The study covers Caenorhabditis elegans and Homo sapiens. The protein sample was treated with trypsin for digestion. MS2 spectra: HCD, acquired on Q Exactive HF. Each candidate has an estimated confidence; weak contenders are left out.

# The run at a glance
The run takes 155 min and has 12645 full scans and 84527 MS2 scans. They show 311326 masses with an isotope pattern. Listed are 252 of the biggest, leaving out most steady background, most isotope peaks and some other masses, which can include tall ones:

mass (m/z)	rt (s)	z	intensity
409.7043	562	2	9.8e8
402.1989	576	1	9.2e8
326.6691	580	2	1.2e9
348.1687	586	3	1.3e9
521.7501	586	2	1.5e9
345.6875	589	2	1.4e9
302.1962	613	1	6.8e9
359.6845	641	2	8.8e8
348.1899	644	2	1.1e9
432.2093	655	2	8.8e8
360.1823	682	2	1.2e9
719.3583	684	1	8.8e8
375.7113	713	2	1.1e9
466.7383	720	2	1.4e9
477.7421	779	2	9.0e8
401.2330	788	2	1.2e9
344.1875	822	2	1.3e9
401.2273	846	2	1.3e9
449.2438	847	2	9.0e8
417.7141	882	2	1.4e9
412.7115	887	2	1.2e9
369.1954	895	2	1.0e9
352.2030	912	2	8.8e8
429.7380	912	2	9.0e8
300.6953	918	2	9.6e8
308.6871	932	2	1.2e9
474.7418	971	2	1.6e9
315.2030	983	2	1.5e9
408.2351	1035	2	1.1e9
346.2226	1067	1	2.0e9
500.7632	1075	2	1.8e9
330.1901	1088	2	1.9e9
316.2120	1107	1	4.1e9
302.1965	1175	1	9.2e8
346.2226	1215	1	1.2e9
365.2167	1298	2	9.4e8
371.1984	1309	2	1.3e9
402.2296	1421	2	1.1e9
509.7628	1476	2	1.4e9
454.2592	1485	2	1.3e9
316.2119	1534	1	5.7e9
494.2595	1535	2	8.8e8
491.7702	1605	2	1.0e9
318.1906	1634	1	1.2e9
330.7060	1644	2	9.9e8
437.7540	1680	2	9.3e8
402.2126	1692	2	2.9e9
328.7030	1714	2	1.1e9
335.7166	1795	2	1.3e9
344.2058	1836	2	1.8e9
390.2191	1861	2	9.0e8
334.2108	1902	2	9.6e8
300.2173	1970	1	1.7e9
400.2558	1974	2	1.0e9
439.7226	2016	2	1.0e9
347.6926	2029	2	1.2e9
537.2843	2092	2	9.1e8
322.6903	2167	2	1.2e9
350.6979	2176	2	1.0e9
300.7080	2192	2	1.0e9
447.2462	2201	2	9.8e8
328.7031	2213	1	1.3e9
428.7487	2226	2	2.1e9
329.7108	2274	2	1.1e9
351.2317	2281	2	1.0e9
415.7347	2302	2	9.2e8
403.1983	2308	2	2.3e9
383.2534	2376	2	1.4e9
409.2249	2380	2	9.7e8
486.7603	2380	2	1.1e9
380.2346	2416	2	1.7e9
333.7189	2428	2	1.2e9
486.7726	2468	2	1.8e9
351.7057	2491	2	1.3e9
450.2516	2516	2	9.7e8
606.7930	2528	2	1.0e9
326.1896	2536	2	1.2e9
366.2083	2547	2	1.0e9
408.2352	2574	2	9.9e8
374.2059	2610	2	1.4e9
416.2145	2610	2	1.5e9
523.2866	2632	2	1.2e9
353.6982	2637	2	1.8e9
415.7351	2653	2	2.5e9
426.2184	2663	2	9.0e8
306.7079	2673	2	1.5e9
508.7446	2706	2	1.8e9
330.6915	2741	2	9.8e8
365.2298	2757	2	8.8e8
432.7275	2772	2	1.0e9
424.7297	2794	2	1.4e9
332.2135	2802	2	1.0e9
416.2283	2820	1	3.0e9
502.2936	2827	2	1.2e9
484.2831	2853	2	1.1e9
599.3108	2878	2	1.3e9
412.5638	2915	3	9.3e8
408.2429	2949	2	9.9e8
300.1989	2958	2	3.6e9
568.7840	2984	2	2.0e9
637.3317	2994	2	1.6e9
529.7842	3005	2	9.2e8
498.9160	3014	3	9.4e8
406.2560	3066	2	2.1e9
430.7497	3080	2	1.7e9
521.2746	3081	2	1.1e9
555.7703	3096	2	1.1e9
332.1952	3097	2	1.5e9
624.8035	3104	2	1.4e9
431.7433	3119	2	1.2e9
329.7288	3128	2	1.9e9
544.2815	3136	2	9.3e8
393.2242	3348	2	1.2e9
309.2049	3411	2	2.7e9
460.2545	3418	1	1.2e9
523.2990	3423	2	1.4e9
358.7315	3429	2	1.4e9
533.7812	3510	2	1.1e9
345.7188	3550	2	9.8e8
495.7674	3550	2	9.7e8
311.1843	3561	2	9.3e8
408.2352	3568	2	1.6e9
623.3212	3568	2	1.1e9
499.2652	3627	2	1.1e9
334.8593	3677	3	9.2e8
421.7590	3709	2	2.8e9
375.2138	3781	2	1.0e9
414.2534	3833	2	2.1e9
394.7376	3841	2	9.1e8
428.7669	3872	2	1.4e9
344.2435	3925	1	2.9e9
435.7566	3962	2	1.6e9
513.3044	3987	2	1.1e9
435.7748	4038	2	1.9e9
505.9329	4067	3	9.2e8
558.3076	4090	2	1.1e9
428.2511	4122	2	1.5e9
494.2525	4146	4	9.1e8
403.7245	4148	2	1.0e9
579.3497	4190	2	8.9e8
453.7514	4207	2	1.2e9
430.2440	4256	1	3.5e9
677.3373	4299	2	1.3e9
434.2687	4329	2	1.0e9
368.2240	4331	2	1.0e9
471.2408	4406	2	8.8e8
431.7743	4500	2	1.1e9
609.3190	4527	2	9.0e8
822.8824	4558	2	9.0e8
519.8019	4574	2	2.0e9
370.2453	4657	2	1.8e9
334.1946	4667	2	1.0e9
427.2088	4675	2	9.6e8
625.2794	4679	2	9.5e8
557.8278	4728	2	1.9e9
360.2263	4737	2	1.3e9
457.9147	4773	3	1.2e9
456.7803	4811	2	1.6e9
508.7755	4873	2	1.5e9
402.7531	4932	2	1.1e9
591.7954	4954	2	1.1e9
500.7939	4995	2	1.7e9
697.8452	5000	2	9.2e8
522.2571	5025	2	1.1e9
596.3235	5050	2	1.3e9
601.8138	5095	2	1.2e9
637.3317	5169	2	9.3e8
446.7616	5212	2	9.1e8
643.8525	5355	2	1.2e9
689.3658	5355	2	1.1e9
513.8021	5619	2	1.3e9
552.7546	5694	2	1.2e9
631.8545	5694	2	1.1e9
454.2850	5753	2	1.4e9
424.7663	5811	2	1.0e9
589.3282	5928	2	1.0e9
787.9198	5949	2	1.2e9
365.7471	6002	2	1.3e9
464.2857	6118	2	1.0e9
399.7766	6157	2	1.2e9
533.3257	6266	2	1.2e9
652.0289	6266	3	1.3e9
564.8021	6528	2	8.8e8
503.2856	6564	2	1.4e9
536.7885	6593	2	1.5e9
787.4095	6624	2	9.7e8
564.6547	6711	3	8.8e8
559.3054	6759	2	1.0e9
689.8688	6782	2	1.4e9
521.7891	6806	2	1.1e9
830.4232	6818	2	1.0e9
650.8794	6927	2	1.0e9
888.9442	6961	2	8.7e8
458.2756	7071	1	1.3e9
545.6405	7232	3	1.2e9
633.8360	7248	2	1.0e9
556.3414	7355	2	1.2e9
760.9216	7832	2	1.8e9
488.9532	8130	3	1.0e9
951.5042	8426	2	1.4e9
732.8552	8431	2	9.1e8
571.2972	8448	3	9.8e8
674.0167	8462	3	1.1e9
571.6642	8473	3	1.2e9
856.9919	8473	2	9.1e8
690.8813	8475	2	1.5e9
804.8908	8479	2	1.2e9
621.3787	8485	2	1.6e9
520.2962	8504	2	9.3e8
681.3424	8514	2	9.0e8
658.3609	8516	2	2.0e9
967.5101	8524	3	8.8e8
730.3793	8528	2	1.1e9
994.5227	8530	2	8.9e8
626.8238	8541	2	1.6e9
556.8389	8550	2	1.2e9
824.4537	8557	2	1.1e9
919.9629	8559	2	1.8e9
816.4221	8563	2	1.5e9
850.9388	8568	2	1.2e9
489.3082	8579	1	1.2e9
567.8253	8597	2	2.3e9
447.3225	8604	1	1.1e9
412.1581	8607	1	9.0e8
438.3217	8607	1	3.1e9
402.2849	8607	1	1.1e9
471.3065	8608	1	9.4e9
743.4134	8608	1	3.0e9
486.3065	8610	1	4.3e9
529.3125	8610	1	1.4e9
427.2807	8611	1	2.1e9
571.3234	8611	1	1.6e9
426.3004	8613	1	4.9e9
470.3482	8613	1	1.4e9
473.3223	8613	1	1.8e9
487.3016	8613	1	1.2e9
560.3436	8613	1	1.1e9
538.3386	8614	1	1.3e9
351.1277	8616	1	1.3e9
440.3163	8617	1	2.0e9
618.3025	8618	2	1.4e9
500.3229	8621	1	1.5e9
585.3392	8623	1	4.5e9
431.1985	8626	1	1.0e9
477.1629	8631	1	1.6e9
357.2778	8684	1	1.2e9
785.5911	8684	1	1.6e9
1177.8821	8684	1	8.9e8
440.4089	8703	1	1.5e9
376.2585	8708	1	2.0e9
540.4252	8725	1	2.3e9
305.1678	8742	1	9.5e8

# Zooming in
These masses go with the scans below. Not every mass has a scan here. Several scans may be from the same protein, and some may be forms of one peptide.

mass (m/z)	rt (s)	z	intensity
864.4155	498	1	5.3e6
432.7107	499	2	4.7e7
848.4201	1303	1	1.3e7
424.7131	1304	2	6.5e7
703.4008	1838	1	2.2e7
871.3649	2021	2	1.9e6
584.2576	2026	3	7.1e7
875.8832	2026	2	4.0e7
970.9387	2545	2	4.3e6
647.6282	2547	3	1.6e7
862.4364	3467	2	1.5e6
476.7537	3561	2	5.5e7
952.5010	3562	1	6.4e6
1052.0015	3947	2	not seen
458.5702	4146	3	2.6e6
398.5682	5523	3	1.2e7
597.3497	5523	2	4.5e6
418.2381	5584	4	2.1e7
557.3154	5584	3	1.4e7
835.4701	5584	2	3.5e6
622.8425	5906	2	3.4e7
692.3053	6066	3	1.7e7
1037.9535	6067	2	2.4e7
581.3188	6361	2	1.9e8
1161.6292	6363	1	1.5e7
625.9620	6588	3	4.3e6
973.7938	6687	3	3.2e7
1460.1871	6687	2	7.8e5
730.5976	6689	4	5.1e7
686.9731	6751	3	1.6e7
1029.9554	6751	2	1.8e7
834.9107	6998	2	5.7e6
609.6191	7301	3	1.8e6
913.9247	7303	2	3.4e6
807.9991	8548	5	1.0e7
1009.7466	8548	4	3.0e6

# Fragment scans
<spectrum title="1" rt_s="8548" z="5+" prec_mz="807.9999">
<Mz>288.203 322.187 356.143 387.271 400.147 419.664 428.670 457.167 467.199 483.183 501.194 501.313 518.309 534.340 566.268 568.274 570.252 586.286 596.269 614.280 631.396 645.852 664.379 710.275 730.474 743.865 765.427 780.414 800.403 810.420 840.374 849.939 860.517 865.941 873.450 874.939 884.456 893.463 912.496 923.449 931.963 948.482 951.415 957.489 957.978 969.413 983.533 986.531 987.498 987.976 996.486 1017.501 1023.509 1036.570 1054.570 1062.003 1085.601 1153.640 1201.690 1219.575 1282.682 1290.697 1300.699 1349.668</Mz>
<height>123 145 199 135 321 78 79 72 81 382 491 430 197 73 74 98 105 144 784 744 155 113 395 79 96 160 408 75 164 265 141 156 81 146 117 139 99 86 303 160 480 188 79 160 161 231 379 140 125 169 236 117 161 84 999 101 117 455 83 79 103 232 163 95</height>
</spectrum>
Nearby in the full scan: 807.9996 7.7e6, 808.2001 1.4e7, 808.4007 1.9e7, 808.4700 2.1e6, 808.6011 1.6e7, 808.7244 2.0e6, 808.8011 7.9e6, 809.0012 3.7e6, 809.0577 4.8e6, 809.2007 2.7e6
Hits:
#1 MMHTIPEEPVLAHIVSQMENESNQHVAAFTYNVLR (99%)
Source protein: Vitellogenin-5 (vit-5, P06125) (or a close relative)
Matched peaks: 288.203 y2, 387.271 y3, 501.313 y4, 664.379 y5, 765.427 y6, 912.496 y7, 983.533 y8, 1054.570 y9, 1153.640 y10, 1290.697 y11, 645.852 y11^2+, 810.420 y14^2+, 874.939 y15^2+, 931.963 y16^2+, 996.486 y17^2+, 1062.003 y18^2+, 400.147 b3, 501.194 b4, 614.280 b5, 840.374 b7, 969.413 b8, 1349.668 b12, 743.865 b13^2+, 800.403 b14^2+, 849.939 b15^2+, 893.463 b16^2+, 957.489 b17^2+, 1036.570 y9-H2O, 865.941 y15-H2O^2+, 923.449 y16-NH3^2+, 987.976 y17-NH3^2+, 483.183 b4-H2O, 596.269 b5-H2O, 951.415 b8-H2O, 884.456 b16-H2O^2+, 948.482 b17-H2O^2+, 586.286 a5, 322.187 internal LAH, 356.143 internal PEE, 467.199 internal SNQH, 518.309 internal PVLAH, 631.396 internal PVLAHI

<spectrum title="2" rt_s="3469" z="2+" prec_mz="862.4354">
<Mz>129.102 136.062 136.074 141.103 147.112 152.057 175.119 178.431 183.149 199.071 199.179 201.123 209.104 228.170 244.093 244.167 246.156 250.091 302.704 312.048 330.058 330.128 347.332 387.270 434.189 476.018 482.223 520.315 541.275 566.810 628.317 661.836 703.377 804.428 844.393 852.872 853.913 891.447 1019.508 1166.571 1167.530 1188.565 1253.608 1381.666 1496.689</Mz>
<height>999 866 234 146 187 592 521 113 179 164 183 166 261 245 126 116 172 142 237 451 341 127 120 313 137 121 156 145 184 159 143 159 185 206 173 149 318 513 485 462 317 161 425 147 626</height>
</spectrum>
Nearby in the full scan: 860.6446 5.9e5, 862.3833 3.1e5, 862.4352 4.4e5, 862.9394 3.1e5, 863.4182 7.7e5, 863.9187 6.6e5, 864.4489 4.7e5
Hits:
#1 KVDQSFQSTSNDVIR (99%)
Source protein: Piwi domain-containing protein (ppw-1, Q86NJ8)
Matched peaks: 175.119 y1, 387.270 y3, 703.377 y6, 804.428 y7, 891.447 y8, 1019.508 y9, 1166.571 y10, 1253.608 y11, 1381.666 y12, 1496.689 y13, 228.170 b2, 853.913 parent-NH3^2+

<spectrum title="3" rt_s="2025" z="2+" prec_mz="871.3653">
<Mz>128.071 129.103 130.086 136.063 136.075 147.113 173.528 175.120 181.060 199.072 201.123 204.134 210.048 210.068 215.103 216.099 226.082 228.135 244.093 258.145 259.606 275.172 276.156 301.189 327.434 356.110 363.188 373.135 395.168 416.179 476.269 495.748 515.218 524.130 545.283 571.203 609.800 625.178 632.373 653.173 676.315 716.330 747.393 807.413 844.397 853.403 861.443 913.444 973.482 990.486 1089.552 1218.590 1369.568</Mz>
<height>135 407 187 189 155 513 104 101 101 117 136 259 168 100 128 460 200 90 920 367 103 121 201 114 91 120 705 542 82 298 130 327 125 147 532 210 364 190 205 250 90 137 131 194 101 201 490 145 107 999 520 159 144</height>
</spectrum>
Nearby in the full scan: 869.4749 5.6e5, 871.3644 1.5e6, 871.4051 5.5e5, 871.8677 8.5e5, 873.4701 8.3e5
Hits:
#1 NEEC(+47.98)EVENDRISEK (90%)
Source protein: Vitellogenin-5 (vit-5, P06125) (or a close relative)
Matched peaks: 147.113 y1, 276.156 y2, 363.188 y3, 476.269 y4, 632.373 y5, 747.393 y6, 861.443 y7, 990.486 y8, 495.748 y8^2+, 1089.552 y9, 545.283 y9^2+, 1218.590 y10, 609.800 y10^2+, 244.093 b2, 373.135 b3, 524.130 b4, 653.173 b5, 129.103 y1-H2O, 130.086 y1-NH3, 258.145 y2-H2O, 226.082 b2-H2O, 356.110 b3-NH3, 216.099 a2, 625.178 a5, 201.123 internal IS, 515.218 internal ENDR

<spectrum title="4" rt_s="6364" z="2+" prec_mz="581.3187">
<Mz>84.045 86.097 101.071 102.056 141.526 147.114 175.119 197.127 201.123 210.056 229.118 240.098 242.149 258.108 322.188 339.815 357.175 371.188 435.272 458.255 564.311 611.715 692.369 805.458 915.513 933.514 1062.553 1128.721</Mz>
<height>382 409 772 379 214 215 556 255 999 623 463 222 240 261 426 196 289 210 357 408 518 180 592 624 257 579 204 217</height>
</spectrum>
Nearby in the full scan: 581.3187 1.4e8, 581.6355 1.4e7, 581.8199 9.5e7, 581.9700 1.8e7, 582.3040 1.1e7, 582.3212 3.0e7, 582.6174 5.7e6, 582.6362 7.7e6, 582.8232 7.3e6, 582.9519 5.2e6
Hits:
#1 VEQLQEIFR (99%)
Source protein: Vitellogenin-5 (vit-5, P06125)
Matched peaks: 175.119 y1, 322.188 y2, 435.272 y3, 564.311 y4, 692.369 y5, 805.458 y6, 933.514 y7, 1062.553 y8, 229.118 b2, 357.175 b3, 915.513 y7-H2O, 458.255 y7-H2O^2+, 201.123 a2, 240.098 internal EQ-H2O, 242.149 internal QL, 258.108 internal EQ, 84.045 immonium E-H2O, 86.097 immonium L/I, 101.071 immonium Q, 102.056 immonium E

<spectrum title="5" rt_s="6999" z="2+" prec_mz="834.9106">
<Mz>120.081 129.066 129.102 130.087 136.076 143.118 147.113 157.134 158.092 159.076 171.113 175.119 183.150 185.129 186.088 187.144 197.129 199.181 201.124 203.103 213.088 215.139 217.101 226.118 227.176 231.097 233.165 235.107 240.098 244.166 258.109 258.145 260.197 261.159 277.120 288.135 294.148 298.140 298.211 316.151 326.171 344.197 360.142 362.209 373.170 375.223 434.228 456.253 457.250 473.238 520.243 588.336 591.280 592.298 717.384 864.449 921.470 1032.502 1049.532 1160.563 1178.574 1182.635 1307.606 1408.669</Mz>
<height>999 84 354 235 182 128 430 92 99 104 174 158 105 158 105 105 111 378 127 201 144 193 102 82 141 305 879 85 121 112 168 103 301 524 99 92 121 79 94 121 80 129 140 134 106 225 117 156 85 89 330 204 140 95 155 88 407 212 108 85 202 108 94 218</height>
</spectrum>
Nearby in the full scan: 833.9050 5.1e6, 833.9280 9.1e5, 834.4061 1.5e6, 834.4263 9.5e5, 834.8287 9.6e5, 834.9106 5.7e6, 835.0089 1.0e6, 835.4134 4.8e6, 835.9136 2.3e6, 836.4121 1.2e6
Hits:
#1 FLTEEQGFENVDLK (99%)
Source protein: Phosphoinositide phospholipase C (plc-4, Q21754)
Matched peaks: 147.113 y1, 260.197 y2, 375.223 y3, 588.336 y5, 717.384 y6, 864.449 y7, 921.470 y8, 1049.532 y9, 1178.574 y10, 1307.606 y11, 1408.669 y12, 261.159 b2, 362.209 b3, 129.102 y1-H2O, 130.087 y1-NH3, 1032.502 y9-NH3, 1160.563 y10-H2O, 344.197 b3-H2O, 473.238 b4-H2O, 233.165 a2, 158.092 internal QG-CO, 186.088 internal QG, 187.144 internal LT-CO, 197.129 internal LT-H2O, 203.103 internal TE-CO, 213.088 internal TE-H2O, 215.139 internal LT, 231.097 internal TE, 240.098 internal EQ-H2O, 258.109 internal EQ, 277.120 internal FE, 360.142 internal TEE, 120.081 immonium F

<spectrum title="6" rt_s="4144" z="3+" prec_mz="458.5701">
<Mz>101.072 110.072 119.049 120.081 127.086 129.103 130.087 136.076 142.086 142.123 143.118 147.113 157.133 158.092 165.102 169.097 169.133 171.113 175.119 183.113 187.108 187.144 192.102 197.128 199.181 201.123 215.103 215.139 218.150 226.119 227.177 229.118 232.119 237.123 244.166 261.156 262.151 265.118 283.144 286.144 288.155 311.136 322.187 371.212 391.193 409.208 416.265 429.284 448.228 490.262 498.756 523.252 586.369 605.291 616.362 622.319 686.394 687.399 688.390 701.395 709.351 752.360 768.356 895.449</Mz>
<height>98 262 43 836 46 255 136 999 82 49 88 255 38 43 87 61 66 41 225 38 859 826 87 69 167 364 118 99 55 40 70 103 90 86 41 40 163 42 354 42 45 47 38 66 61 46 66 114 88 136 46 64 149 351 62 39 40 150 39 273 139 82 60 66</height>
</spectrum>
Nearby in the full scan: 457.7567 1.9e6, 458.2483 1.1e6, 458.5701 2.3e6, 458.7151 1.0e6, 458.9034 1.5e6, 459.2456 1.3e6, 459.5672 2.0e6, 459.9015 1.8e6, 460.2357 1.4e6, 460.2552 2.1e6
Hits:
#1 TIYTK(+58.01)SVNFDK (75%)
Source protein: Vitellogenin-5 (vit-5, P06125) (or a close relative), if the peptide is right
Matched peaks: 147.113 y1, 409.208 y3, 523.252 y4, 622.319 y5, 709.351 y6, 895.449 y7, 448.228 y7^2+, 498.756 y8^2+, 215.139 b2, 129.103 y1-H2O, 130.087 y1-NH3, 391.193 y3-H2O, 605.291 y5-NH3, 197.128 b2-H2O, 187.144 a2, 169.097 internal SV-H2O, 187.108 internal SV, 237.123 internal YT-CO, 265.118 internal YT, 288.155 internal TK(+58.01), 120.081 immonium F, 136.076 immonium Y

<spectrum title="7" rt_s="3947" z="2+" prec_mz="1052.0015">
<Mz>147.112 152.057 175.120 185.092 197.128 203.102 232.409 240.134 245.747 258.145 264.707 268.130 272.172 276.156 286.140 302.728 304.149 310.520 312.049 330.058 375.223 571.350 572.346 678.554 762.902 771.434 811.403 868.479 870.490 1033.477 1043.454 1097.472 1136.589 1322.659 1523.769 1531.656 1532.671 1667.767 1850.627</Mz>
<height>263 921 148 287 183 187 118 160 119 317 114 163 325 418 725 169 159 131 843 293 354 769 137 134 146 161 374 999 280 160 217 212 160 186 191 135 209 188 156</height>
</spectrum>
Hits:
#1 TTTMGSTTANMHPAEPVVEK at M+1 (99%)
Source protein: Uncharacterized protein (CELE_K08F4.5, Q21354)
Matched peaks: 147.112 y1, 276.156 y2, 375.223 y3, 571.350 y5, 771.434 y7, 868.479 y8, 1136.589 y10, 1523.769 y14, 203.102 b2, 304.149 b3, 1097.472 b11, 1531.656 b15, 258.145 y2-H2O, 185.092 b2-H2O, 286.140 b3-H2O, 197.128 internal PV, 1532.671 b15 13C

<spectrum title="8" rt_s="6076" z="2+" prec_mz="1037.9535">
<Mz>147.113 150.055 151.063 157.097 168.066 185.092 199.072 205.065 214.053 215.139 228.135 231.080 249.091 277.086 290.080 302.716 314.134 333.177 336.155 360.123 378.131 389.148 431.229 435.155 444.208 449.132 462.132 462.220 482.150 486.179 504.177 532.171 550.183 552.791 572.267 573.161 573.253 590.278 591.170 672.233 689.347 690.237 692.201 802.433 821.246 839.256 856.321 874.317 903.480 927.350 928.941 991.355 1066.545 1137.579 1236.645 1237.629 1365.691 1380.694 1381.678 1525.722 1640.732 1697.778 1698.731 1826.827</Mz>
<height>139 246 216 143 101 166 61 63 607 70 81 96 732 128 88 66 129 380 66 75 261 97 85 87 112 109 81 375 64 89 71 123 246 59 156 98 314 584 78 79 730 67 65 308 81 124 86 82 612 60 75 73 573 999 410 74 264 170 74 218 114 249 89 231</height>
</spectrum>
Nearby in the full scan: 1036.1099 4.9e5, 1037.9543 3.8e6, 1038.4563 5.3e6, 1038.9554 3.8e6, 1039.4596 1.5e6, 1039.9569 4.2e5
Hits:
#1 TM(+15.99)EGDC(+57.02)EVAYTIVQEGEK (99%)
Source protein: Vitellogenin-5 (vit-5, P06125) (or a close relative)
Matched peaks: 147.113 y1, 333.177 y3, 462.220 y4, 590.278 y5, 689.347 y6, 802.433 y7, 903.480 y8, 1066.545 y9, 1137.579 y10, 1236.645 y11, 1365.691 y12, 1525.722 y13, 1697.778 y15, 1826.827 y16, 249.091 b2, 378.131 b3, 435.155 b4, 550.183 b5, 839.256 b7, 444.208 y4-H2O, 572.267 y5-H2O, 573.253 y5-NH3, 185.092 b2-CH4SO, 231.080 b2-H2O, 314.134 b3-CH4SO, 360.123 b3-H2O, 532.171 b5-H2O, 692.201 b6-H2O, 821.246 b7-H2O, 991.355 b9-H2O, 215.139 internal TI, 228.135 internal VQ, 277.086 internal M(+15.99)E, 290.080 internal C(+57.02)E, 336.155 internal AYT, 389.148 internal C(+57.02)EV, 449.132 internal M(+15.99)EGD, 462.132 internal EGDC(+57.02), 504.177 internal DC(+57.02)EV

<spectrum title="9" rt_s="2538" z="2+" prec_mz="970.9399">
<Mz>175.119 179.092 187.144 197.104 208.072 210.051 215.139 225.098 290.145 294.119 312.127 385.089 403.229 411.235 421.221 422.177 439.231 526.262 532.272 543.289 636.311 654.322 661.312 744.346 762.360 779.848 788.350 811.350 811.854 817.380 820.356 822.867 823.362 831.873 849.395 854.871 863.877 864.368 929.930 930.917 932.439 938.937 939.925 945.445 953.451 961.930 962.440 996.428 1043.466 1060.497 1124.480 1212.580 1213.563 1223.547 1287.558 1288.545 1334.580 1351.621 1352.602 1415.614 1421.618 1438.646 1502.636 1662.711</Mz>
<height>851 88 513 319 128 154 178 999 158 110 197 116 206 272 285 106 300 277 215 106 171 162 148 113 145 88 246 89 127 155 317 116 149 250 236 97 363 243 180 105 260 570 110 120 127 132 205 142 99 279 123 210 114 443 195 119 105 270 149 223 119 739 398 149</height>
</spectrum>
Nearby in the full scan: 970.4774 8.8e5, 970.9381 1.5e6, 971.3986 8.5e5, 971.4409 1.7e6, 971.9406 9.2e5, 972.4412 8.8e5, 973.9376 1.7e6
Hits:
#1 TISHSQYQM(+15.99)STEEIDR (99%)
Source protein: Vitellogenin-5 (vit-5, P06125) (or a close relative)
Matched peaks: 175.119 y1, 290.145 y2, 403.229 y3, 532.272 y4, 661.312 y5, 762.360 y6, 849.395 y7, 996.428 y8, 1124.480 y9, 1287.558 y10, 1415.614 y11, 1502.636 y12, 820.356 y13^2+, 863.877 y14^2+, 215.139 b2, 439.231 b4, 526.262 b5, 654.322 b6, 817.380 b7, 945.445 b8, 744.346 y6-H2O, 1060.497 y9-CH4SO, 1223.547 y10-CH4SO, 1351.621 y11-CH4SO, 1438.646 y12-CH4SO, 788.350 y13-CH4SO^2+, 811.350 y13-H2O^2+, 831.873 y14-CH4SO^2+, 854.871 y14-H2O^2+, 421.221 b4-H2O, 636.311 b6-H2O, 187.144 a2, 411.235 a4, 938.937 parent-CH4SO^2+, 961.930 parent-H2O^2+, 197.104 internal SH-CO, 225.098 internal SH, 811.854 y13-H2O^2+ 13C, 962.440 parent-H2O^2+ 13C

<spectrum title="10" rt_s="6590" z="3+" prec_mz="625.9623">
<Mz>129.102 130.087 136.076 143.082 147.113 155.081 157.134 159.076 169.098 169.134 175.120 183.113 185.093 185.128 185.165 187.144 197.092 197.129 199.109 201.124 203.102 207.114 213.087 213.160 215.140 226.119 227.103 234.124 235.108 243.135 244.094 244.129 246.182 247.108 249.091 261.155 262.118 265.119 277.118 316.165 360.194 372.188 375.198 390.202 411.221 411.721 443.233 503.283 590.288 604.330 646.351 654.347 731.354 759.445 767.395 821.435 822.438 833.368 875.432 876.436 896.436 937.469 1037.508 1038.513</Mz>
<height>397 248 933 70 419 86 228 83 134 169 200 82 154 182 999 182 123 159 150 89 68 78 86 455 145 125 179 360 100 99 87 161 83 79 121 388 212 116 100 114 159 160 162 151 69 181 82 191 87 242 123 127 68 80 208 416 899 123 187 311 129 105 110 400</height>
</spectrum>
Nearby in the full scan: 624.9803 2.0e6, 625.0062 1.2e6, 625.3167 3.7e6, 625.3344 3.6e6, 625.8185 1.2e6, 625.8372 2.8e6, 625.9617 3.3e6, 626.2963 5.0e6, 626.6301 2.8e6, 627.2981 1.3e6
Hits:
#1 VLM(+15.99)TEQDFEYTLENK (99%)
Source protein: Vitellogenin-5 (vit-5, P06125)
Matched peaks: 147.113 y1, 261.155 y2, 390.202 y3, 503.283 y4, 604.330 y5, 767.395 y6, 896.436 y7, 213.160 b2, 360.194 b3, 590.288 b5, 833.368 b7, 129.102 y1-H2O, 130.087 y1-NH3, 244.129 y2-NH3, 372.188 y3-H2O, 375.198 y6-H2O^2+, 443.233 b4-H2O, 654.347 b6-CH4SO, 185.165 a2, 187.144 internal TL-CO, 197.129 internal TL-H2O, 215.140 internal TL, 243.135 internal LE, 244.094 internal QD, 247.108 internal YT-H2O, 249.091 internal M(+15.99)T, 265.119 internal YT, 277.118 internal FE, 136.076 immonium Y

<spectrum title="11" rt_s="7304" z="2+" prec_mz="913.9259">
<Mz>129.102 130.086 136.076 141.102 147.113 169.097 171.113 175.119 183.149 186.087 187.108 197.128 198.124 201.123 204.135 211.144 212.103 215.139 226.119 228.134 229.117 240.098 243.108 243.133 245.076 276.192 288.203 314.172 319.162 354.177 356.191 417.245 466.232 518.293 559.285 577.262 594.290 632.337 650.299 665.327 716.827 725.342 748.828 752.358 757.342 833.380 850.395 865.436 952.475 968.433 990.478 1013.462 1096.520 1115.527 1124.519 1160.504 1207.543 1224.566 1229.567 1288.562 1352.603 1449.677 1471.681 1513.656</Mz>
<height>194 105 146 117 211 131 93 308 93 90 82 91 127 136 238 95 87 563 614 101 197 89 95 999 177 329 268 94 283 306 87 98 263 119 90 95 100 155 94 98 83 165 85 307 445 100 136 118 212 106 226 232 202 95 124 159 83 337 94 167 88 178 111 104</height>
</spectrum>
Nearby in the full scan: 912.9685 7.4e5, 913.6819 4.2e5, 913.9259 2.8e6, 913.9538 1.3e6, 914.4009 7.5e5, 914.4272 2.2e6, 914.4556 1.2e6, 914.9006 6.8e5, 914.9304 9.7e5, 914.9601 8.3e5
Hits:
#1 LEAPQQM(+15.99)YW(+31.99)NTELR (90%)
Source protein: Vitellogenin-5 (vit-5, P06125) (or a close relative)
Matched peaks: 175.119 y1, 288.203 y2, 417.245 y3, 518.293 y4, 632.337 y5, 850.395 y6, 1013.462 y7, 1160.504 y8, 1288.562 y9, 1513.656 y11, 757.342 y11^2+, 243.133 b2, 314.172 b3, 833.380 y6-NH3, 1224.566 y9-CH4SO, 1449.677 y11-CH4SO, 725.342 y11-CH4SO^2+, 748.828 y11-NH3^2+, 215.139 a2, 354.177 internal PQQ, 136.076 immonium Y

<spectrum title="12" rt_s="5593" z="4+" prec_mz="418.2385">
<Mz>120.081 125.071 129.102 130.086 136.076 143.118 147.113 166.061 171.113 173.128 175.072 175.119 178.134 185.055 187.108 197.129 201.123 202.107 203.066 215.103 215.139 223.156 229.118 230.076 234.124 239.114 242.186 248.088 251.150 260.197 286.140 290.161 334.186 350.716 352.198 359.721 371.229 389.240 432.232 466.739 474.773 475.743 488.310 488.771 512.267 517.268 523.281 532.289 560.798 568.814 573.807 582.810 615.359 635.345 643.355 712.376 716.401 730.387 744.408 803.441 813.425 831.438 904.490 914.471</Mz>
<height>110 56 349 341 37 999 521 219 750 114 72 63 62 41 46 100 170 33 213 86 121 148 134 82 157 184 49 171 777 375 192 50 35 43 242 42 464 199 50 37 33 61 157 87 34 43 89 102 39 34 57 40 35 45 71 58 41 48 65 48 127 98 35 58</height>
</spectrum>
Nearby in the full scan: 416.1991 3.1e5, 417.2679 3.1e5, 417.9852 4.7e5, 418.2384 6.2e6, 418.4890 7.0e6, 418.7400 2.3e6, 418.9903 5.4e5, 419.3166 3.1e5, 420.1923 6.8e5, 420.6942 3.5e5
Hits:
#1 LHTPLRFESTVELK (99%)
Source protein: Vitellogenin-5 (vit-5, P06125) (or a close relative)
Matched peaks: 147.113 y1, 260.197 y2, 389.240 y3, 488.310 y4, 251.150 b2, 352.198 b3, 359.721 b6^2+, 129.102 y1-H2O, 130.086 y1-NH3, 242.186 y2-H2O, 371.229 y3-H2O, 334.186 b3-H2O, 350.716 b6-H2O^2+, 488.771 b8-H2O^2+, 532.289 b9-H2O^2+, 582.810 b10-H2O^2+, 223.156 a2, 643.355 internal PLRFE, 730.387 internal PLRFES, 120.081 immonium F

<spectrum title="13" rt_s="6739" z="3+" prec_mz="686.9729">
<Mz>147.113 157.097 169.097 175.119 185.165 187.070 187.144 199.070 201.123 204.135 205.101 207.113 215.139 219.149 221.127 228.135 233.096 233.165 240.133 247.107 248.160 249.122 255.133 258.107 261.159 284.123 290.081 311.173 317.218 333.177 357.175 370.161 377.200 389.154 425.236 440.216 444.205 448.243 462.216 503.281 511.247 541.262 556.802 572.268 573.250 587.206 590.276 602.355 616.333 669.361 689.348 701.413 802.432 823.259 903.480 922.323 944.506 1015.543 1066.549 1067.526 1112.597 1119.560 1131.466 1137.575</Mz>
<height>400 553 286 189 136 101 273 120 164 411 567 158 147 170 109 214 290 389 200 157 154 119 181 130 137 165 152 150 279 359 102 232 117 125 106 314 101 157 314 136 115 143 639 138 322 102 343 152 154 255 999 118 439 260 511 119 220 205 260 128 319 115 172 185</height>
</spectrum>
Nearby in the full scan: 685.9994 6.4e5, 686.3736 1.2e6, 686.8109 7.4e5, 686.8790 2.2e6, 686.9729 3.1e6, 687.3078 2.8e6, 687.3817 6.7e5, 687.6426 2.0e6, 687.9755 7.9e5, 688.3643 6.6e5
Relative to scan 8, the neutral mass is about 16.00 Da lighter. Recurring here: scan 8's y3, y4, y5, y6, y7, y8, y9 and y10. Shifted by that mass: that scan's b2 to 233.096, b7 to 823.259.
Hits:
#1 TMEGDC(+57.02)EVAYTIVQEGEK (99%)
Source protein: Vitellogenin-5 (vit-5, P06125) (or a close relative)
Matched peaks: 147.113 y1, 333.177 y3, 462.216 y4, 590.276 y5, 689.348 y6, 802.432 y7, 903.480 y8, 1066.549 y9, 1137.575 y10, 233.096 b2, 823.259 b7, 922.323 b8, 444.205 y4-H2O, 572.268 y5-H2O, 573.250 y5-NH3, 1119.560 y10-H2O, 205.101 a2, 357.175 internal VQE

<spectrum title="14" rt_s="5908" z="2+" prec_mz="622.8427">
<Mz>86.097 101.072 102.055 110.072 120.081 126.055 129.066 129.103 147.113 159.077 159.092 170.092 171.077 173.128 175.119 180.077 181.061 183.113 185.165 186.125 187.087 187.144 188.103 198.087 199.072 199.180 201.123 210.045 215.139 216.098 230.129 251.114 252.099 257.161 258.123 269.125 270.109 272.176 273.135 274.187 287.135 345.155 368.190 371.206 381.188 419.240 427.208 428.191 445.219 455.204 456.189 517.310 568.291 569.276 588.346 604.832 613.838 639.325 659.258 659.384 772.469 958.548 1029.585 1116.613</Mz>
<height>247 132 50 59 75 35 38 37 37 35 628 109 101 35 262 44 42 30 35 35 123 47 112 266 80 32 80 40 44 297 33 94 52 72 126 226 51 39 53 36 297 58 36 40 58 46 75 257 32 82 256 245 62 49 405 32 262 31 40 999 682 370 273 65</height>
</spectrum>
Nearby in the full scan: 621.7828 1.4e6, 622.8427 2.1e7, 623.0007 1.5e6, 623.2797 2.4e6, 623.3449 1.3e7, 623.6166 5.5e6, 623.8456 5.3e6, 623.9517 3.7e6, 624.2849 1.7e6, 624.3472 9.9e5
Hits:
#1 QSAWLAAGSVVR (99%)
Source protein: Vitellogenin-5 (vit-5, P06125) (or a close relative)
Matched peaks: 175.119 y1, 274.187 y2, 517.310 y5, 588.346 y6, 659.384 y7, 772.469 y8, 958.548 y9, 1029.585 y10, 1116.613 y11, 216.098 b2, 287.135 b3, 257.161 y2-NH3, 198.087 b2-H2O, 199.072 b2-NH3, 269.125 b3-H2O, 270.109 b3-NH3, 455.204 b4-H2O, 456.189 b4-NH3, 568.291 b5-H2O, 569.276 b5-NH3, 639.325 b6-H2O, 101.072 a1, 188.103 a2, 613.838 parent-H2O^2+, 129.066 internal AG, 159.077 internal SA, 230.129 internal AW-CO, 258.123 internal AW, 345.155 internal SAW, 371.206 internal AWL, 86.097 immonium L/I, 159.092 immonium W

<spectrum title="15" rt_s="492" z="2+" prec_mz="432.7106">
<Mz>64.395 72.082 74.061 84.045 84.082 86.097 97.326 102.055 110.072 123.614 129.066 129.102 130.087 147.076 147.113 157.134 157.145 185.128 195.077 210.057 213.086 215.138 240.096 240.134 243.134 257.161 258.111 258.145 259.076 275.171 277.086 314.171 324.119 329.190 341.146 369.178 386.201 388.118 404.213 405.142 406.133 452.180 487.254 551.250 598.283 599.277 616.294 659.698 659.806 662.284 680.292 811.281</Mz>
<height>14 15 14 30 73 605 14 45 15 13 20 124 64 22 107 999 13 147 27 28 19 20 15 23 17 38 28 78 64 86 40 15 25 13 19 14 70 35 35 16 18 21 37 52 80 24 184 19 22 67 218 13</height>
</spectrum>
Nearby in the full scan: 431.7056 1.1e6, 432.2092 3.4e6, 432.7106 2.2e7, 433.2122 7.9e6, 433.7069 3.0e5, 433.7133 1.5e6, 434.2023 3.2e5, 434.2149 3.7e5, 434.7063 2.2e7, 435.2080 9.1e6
Hits:
#1 AIEM(+15.99)EQK (98%)
Source protein: Vitellogenin-5 (vit-5, P06125) (or a close relative)
Matched peaks: 147.113 y1, 275.171 y2, 404.213 y3, 551.250 y4, 680.292 y5, 185.128 b2, 314.171 b3, 129.102 y1-H2O, 130.087 y1-NH3, 257.161 y2-H2O, 258.145 y2-NH3, 386.201 y3-H2O, 487.254 y4-CH4SO, 616.294 y5-CH4SO, 662.284 y5-H2O, 157.134 a2, 215.138 internal IE-CO, 240.096 internal EQ-H2O, 243.134 internal IE, 258.111 internal EQ, 259.076 internal EM(+15.99)-H2O, 277.086 internal EM(+15.99), 405.142 internal M(+15.99)EQ, 84.045 immonium E-H2O, 84.082 immonium K-NH3, 86.097 immonium L/I, 102.055 immonium E

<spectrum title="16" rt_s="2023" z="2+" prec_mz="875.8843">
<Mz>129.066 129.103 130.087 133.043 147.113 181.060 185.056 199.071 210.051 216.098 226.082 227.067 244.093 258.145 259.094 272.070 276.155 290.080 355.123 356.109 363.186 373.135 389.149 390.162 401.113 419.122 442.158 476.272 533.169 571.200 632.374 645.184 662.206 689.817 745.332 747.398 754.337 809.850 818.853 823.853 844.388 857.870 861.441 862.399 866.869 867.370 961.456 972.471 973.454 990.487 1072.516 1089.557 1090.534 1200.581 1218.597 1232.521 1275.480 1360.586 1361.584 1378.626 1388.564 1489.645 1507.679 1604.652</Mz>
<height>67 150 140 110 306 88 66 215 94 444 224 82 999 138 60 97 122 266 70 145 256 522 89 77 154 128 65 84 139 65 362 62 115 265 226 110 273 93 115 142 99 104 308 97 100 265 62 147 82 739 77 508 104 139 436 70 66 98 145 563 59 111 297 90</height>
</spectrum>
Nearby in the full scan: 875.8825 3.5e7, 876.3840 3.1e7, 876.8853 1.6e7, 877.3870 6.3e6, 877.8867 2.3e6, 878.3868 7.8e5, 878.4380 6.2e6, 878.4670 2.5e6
Compared with scan 3, the neutral mass is about 9.04 Da heavier. Recurring here: that scan's y3, y4, y5, y6, y7, y8, y9 and y10. Moved by the same mass: that scan's b4 to 533.169, b5 to 662.206.
Hits:
#1 NEEC(+57.02)EVENDRISEK (99%)
Source protein: Vitellogenin-5 (vit-5, P06125) (or a close relative)
Matched peaks: 147.113 y1, 276.155 y2, 363.186 y3, 476.272 y4, 632.374 y5, 747.398 y6, 861.441 y7, 990.487 y8, 1089.557 y9, 1218.597 y10, 1378.626 y11, 689.817 y11^2+, 1507.679 y12, 754.337 y12^2+, 818.853 y13^2+, 244.093 b2, 373.135 b3, 533.169 b4, 662.206 b5, 1275.480 b10, 1388.564 b11, 1604.652 b13, 129.103 y1-H2O, 130.087 y1-NH3, 258.145 y2-H2O, 972.471 y8-H2O, 973.454 y8-NH3, 1072.516 y9-NH3, 1200.581 y10-H2O, 1361.584 y11-NH3, 1489.645 y12-H2O, 745.332 y12-H2O^2+, 809.850 y13-H2O^2+, 226.082 b2-H2O, 227.067 b2-NH3, 355.123 b3-H2O, 356.109 b3-NH3, 645.184 b5-NH3, 216.098 a2, 1360.586 a11, 866.869 parent-H2O^2+, 867.370 parent-NH3^2+, 259.094 internal EE, 272.070 internal EC(+57.02)-H2O, 290.080 internal EC(+57.02), 389.149 internal C(+57.02)EV, 401.113 internal EEC(+57.02)-H2O, 419.122 internal EEC(+57.02), 133.043 immonium C(cam)

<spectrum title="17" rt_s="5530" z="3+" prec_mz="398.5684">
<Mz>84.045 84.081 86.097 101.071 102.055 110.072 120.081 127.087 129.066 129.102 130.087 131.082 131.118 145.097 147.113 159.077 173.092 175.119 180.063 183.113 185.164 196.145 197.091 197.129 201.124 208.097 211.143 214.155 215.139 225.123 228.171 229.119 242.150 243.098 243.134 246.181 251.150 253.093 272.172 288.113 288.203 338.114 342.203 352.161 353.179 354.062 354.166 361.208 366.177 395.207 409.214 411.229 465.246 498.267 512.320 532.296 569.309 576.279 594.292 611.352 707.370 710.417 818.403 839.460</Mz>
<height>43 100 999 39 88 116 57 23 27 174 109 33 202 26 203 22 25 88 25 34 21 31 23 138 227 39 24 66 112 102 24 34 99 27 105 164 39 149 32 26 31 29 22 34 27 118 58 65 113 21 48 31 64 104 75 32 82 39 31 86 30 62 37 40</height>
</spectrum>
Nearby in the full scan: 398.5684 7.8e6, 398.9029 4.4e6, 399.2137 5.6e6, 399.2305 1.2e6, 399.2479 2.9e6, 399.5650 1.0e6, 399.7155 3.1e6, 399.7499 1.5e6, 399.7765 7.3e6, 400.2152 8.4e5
Hits:
#1 LQLEVLHDVK (99%)
Source protein: GDP-Man:Man(3)GlcNAc(2)-PP-Dol alpha-1,2-mannosyltransferase (algn-11, P53993)
Matched peaks: 147.113 y1, 246.181 y2, 361.208 y3, 498.267 y4, 611.352 y5, 710.417 y6, 839.460 y7, 242.150 b2, 129.102 y1-H2O, 130.087 y1-NH3, 228.171 y2-H2O, 411.229 y7-H2O^2+, 532.296 y9-NH3^2+, 225.123 b2-NH3, 214.155 a2, 201.124 internal EV-CO, 215.139 internal LE-CO, 229.119 internal EV, 243.134 internal LE, 251.150 internal LH, 253.093 internal HD, 342.203 internal LEV, 352.161 internal HDV, 366.177 internal LHD, 465.246 internal VLHD, 84.045 immonium E-H2O, 84.081 immonium K-NH3, 86.097 immonium L/I, 101.071 immonium Q, 102.055 immonium E, 110.072 immonium H

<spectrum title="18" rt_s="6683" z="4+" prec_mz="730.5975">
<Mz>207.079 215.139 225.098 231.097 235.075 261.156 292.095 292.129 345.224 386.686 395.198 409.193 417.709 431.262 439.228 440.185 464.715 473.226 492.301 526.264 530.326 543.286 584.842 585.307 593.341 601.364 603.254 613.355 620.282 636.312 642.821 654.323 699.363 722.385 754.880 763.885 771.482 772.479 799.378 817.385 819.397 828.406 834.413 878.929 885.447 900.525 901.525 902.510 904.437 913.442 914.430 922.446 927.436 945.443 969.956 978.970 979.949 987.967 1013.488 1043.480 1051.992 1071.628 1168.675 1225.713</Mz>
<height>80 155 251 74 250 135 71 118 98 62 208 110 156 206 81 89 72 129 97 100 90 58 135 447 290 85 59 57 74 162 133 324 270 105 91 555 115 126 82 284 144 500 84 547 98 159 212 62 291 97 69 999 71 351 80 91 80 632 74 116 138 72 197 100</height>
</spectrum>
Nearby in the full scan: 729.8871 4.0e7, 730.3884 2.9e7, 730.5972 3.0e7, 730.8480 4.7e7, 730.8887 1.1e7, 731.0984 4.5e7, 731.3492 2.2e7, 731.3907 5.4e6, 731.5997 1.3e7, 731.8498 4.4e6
Against scan 9, the neutral mass is about 978.50 Da heavier. The peaks in common include that scan's b2, b4, b5, b6, b7 and b8.
Hits:
#1 TISHSQYQMSTEEIDRQYETFGLR (99%)
Source protein: Vitellogenin-5 (vit-5, P06125) (or a close relative)
Matched peaks: 345.224 y3, 593.341 y5, 722.385 y6, 885.447 y7, 585.307 y9^2+, 642.821 y10^2+, 699.363 y11^2+, 763.885 y12^2+, 828.406 y13^2+, 878.929 y14^2+, 922.446 y15^2+, 987.967 y16^2+, 1051.992 y17^2+, 215.139 b2, 439.228 b4, 526.264 b5, 654.323 b6, 817.385 b7, 409.193 b7^2+, 945.443 b8, 473.226 b8^2+, 754.880 y12-H2O^2+, 819.397 y13-H2O^2+, 913.442 y15-H2O^2+, 978.970 y16-H2O^2+, 1043.480 y17-NH3^2+, 636.312 b6-H2O, 799.378 b7-H2O, 927.436 b8-H2O, 464.715 b8-NH3^2+, 225.098 internal SH, 231.097 internal TE, 292.129 internal QY

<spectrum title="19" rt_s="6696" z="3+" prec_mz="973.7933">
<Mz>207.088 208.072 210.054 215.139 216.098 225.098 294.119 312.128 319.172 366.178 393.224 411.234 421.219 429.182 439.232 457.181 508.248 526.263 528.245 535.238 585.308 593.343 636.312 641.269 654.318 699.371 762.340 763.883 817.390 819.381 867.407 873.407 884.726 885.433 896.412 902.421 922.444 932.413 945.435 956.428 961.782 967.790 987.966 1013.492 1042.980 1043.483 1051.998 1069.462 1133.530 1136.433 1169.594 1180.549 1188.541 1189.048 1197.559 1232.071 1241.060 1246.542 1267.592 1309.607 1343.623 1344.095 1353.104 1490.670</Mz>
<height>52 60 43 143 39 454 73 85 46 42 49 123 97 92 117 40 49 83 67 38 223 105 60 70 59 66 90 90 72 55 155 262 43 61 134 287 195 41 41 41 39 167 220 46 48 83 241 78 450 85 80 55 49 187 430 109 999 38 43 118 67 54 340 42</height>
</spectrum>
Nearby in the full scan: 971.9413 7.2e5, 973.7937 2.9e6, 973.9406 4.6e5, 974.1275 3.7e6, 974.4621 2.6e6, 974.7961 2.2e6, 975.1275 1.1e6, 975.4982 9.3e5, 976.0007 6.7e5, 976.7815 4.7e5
The same neutral mass as scan 18, in a different charge state and at about the same time. Recurring here: that scan's y5, y7, y9^2+, y11^2+, y12^2+, y15^2+, y16^2+ and y17^2+.
Hits:
#1 TISHSQYQMSTEEIDRQYETFGLR (99%)
Source protein: Vitellogenin-5 (vit-5, P06125) (or a close relative)
Matched peaks: 593.343 y5, 885.433 y7, 1013.492 y8, 1169.594 y9, 585.308 y9^2+, 699.371 y11^2+, 763.883 y12^2+, 922.444 y15^2+, 987.966 y16^2+, 1051.998 y17^2+, 1133.530 y18^2+, 1197.559 y19^2+, 1241.060 y20^2+, 1309.607 y21^2+, 873.407 y21^3+, 1353.104 y22^2+, 215.139 b2, 439.232 b4, 526.263 b5, 654.318 b6, 817.390 b7, 945.435 b8, 1267.592 y10-NH3, 1042.980 y17-H2O^2+, 1043.483 y17-NH3^2+, 1188.541 y19-H2O^2+, 1189.048 y19-NH3^2+, 1232.071 y20-H2O^2+, 1344.095 y22-H2O^2+, 421.219 b4-H2O, 508.248 b5-H2O, 636.312 b6-H2O, 1246.542 b11-H2O, 411.234 a4, 967.790 parent-H2O^3+, 207.088 internal SH-H2O, 216.098 internal SQ, 225.098 internal SH, 294.119 internal SHS-H2O, 312.128 internal SHS

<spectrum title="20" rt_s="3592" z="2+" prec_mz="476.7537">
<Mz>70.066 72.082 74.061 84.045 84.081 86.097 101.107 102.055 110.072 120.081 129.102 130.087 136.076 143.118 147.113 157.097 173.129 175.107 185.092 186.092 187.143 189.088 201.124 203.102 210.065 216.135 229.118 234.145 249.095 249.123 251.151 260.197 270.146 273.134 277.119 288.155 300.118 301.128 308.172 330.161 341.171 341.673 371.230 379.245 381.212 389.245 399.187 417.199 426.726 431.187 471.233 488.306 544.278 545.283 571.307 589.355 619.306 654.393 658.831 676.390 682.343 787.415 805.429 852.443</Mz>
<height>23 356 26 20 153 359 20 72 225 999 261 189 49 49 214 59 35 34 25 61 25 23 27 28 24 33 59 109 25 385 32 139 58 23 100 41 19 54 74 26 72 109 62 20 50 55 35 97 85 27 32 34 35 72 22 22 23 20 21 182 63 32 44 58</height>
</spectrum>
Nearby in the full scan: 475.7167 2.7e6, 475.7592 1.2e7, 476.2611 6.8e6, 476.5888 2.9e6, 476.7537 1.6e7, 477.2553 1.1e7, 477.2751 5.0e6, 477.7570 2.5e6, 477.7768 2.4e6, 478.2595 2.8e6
Against scan 12, this peptide measures about 717.43 Da lighter. The peaks in common include that scan's y1, y2, y3 and y4.
Hits:
#1 FESTVELK (99%)
Source protein: Vitellogenin-5 (vit-5, P06125) (or a close relative)
Matched peaks: 147.113 y1, 260.197 y2, 389.245 y3, 488.306 y4, 589.355 y5, 676.390 y6, 805.429 y7, 277.119 b2, 129.102 y1-H2O, 130.087 y1-NH3, 371.230 y3-H2O, 787.415 y7-H2O, 249.123 a2, 173.129 internal TV-CO, 189.088 internal ST, 201.124 internal TV, 229.118 internal VE, 270.146 internal STV-H2O, 288.155 internal STV, 417.199 internal ESTV, 72.082 immonium V, 74.061 immonium T, 84.045 immonium E-H2O, 84.081 immonium K-NH3, 86.097 immonium L/I, 101.107 immonium K, 102.055 immonium E, 120.081 immonium F

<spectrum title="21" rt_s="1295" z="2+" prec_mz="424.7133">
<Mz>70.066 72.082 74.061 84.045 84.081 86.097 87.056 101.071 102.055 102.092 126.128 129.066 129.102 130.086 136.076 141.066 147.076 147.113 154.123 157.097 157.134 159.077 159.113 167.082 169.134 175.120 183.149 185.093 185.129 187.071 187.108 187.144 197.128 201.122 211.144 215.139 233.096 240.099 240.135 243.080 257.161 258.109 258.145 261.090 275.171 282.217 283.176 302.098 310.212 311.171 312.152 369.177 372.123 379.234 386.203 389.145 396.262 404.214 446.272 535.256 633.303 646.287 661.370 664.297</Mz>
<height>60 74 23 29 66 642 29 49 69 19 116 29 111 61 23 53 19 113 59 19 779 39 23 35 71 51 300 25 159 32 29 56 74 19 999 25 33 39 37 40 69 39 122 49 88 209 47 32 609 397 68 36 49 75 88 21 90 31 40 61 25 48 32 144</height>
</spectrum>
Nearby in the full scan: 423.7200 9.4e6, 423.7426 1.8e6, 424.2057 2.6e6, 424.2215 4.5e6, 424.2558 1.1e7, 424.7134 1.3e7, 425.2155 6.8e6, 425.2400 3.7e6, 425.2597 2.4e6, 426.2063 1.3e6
Compared with scan 15, the neutral mass is about 15.99 Da lighter. The peaks in common include that scan's b2, y1, y2 and y3. Shifted by that mass: that scan's y4 to 535.256, y5 to 664.297.
Hits:
#1 AIEMEQK (98%)
Source protein: Vitellogenin-5 (vit-5, P06125) (or a close relative)
Matched peaks: 147.113 y1, 275.171 y2, 404.214 y3, 535.256 y4, 664.297 y5, 185.129 b2, 129.102 y1-H2O, 130.086 y1-NH3, 257.161 y2-H2O, 258.145 y2-NH3, 386.203 y3-H2O, 646.287 y5-H2O, 157.134 a2, 84.045 immonium E-H2O, 84.081 immonium K-NH3, 86.097 immonium L/I, 101.071 immonium Q, 102.055 immonium E

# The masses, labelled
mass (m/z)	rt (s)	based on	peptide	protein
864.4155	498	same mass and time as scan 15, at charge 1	AIEM(+15.99)EQK	vit-5 (or a close relative)
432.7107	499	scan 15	AIEM(+15.99)EQK	vit-5 (or a close relative)
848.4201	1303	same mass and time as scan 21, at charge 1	AIEMEQK	vit-5 (or a close relative)
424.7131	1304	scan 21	AIEMEQK	vit-5 (or a close relative)
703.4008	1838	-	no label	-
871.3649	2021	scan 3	NEEC(+47.98)EVENDRISEK	vit-5 (or a close relative)
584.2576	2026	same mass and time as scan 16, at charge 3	NEEC(+57.02)EVENDRISEK	vit-5 (or a close relative)
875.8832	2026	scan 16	NEEC(+57.02)EVENDRISEK	vit-5 (or a close relative)
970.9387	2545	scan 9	TISHSQYQM(+15.99)STEEIDR	vit-5 (or a close relative)
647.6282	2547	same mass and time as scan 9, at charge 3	TISHSQYQM(+15.99)STEEIDR	vit-5 (or a close relative)
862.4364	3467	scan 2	KVDQSFQSTSNDVIR	ppw-1
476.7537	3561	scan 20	FESTVELK	vit-5 (or a close relative)
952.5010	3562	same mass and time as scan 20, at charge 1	FESTVELK	vit-5 (or a close relative)
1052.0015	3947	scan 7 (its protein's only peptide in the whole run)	TTTMGSTTANMHPAEPVVEK at M+1	Uncharacterized protein (Q21354) (rests on one peptide)
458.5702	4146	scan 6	TIYTK(+58.01)SVNFDK (uncertain)	vit-5 (or a close relative), if the peptide is right
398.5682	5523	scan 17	LQLEVLHDVK	algn-11
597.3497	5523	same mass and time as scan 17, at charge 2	LQLEVLHDVK	algn-11
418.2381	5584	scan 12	LHTPLRFESTVELK	vit-5 (or a close relative)
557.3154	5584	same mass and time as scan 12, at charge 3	LHTPLRFESTVELK	vit-5 (or a close relative)
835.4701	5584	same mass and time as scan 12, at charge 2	LHTPLRFESTVELK	vit-5 (or a close relative)
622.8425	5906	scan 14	QSAWLAAGSVVR	vit-5 (or a close relative)
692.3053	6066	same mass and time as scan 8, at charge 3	TM(+15.99)EGDC(+57.02)EVAYTIVQEGEK	vit-5 (or a close relative)
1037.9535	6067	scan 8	TM(+15.99)EGDC(+57.02)EVAYTIVQEGEK	vit-5 (or a close relative)
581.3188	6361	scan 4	VEQLQEIFR	vit-5
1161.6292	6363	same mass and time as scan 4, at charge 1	VEQLQEIFR	vit-5
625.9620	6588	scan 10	VLM(+15.99)TEQDFEYTLENK	vit-5
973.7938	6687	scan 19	TISHSQYQMSTEEIDRQYETFGLR	vit-5 (or a close relative)
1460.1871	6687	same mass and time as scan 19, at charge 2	TISHSQYQMSTEEIDRQYETFGLR	vit-5 (or a close relative)
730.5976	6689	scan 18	TISHSQYQMSTEEIDRQYETFGLR	vit-5 (or a close relative)
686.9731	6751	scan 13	TMEGDC(+57.02)EVAYTIVQEGEK	vit-5 (or a close relative)
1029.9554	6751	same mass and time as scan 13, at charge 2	TMEGDC(+57.02)EVAYTIVQEGEK	vit-5 (or a close relative)
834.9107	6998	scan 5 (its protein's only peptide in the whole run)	FLTEEQGFENVDLK	plc-4 (rests on one peptide)
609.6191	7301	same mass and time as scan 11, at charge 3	LEAPQQM(+15.99)YW(+31.99)NTELR	vit-5 (or a close relative)
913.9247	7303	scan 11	LEAPQQM(+15.99)YW(+31.99)NTELR	vit-5 (or a close relative)
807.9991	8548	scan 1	MMHTIPEEPVLAHIVSQMENESNQHVAAFTYNVLR	vit-5 (or a close relative)
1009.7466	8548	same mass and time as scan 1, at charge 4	MMHTIPEEPVLAHIVSQMENESNQHVAAFTYNVLR	vit-5 (or a close relative)

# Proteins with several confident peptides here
- Scans 1, 3, 4, 8, 9, 10, 11, 12, 13, 14, 15, 16, 18, 19, 20 and 21: 12 peptides of Vitellogenin-5 (vit-5, P06125). These scans cover residues 177-194, 323-338, 456-467, 583-617, 901-914, 961-984, 1000-1014, 1082-1095 and 1471-1484 of its 1603 residues. 10 of the peptides could also come from a close relative. Scan 6 may belong here too.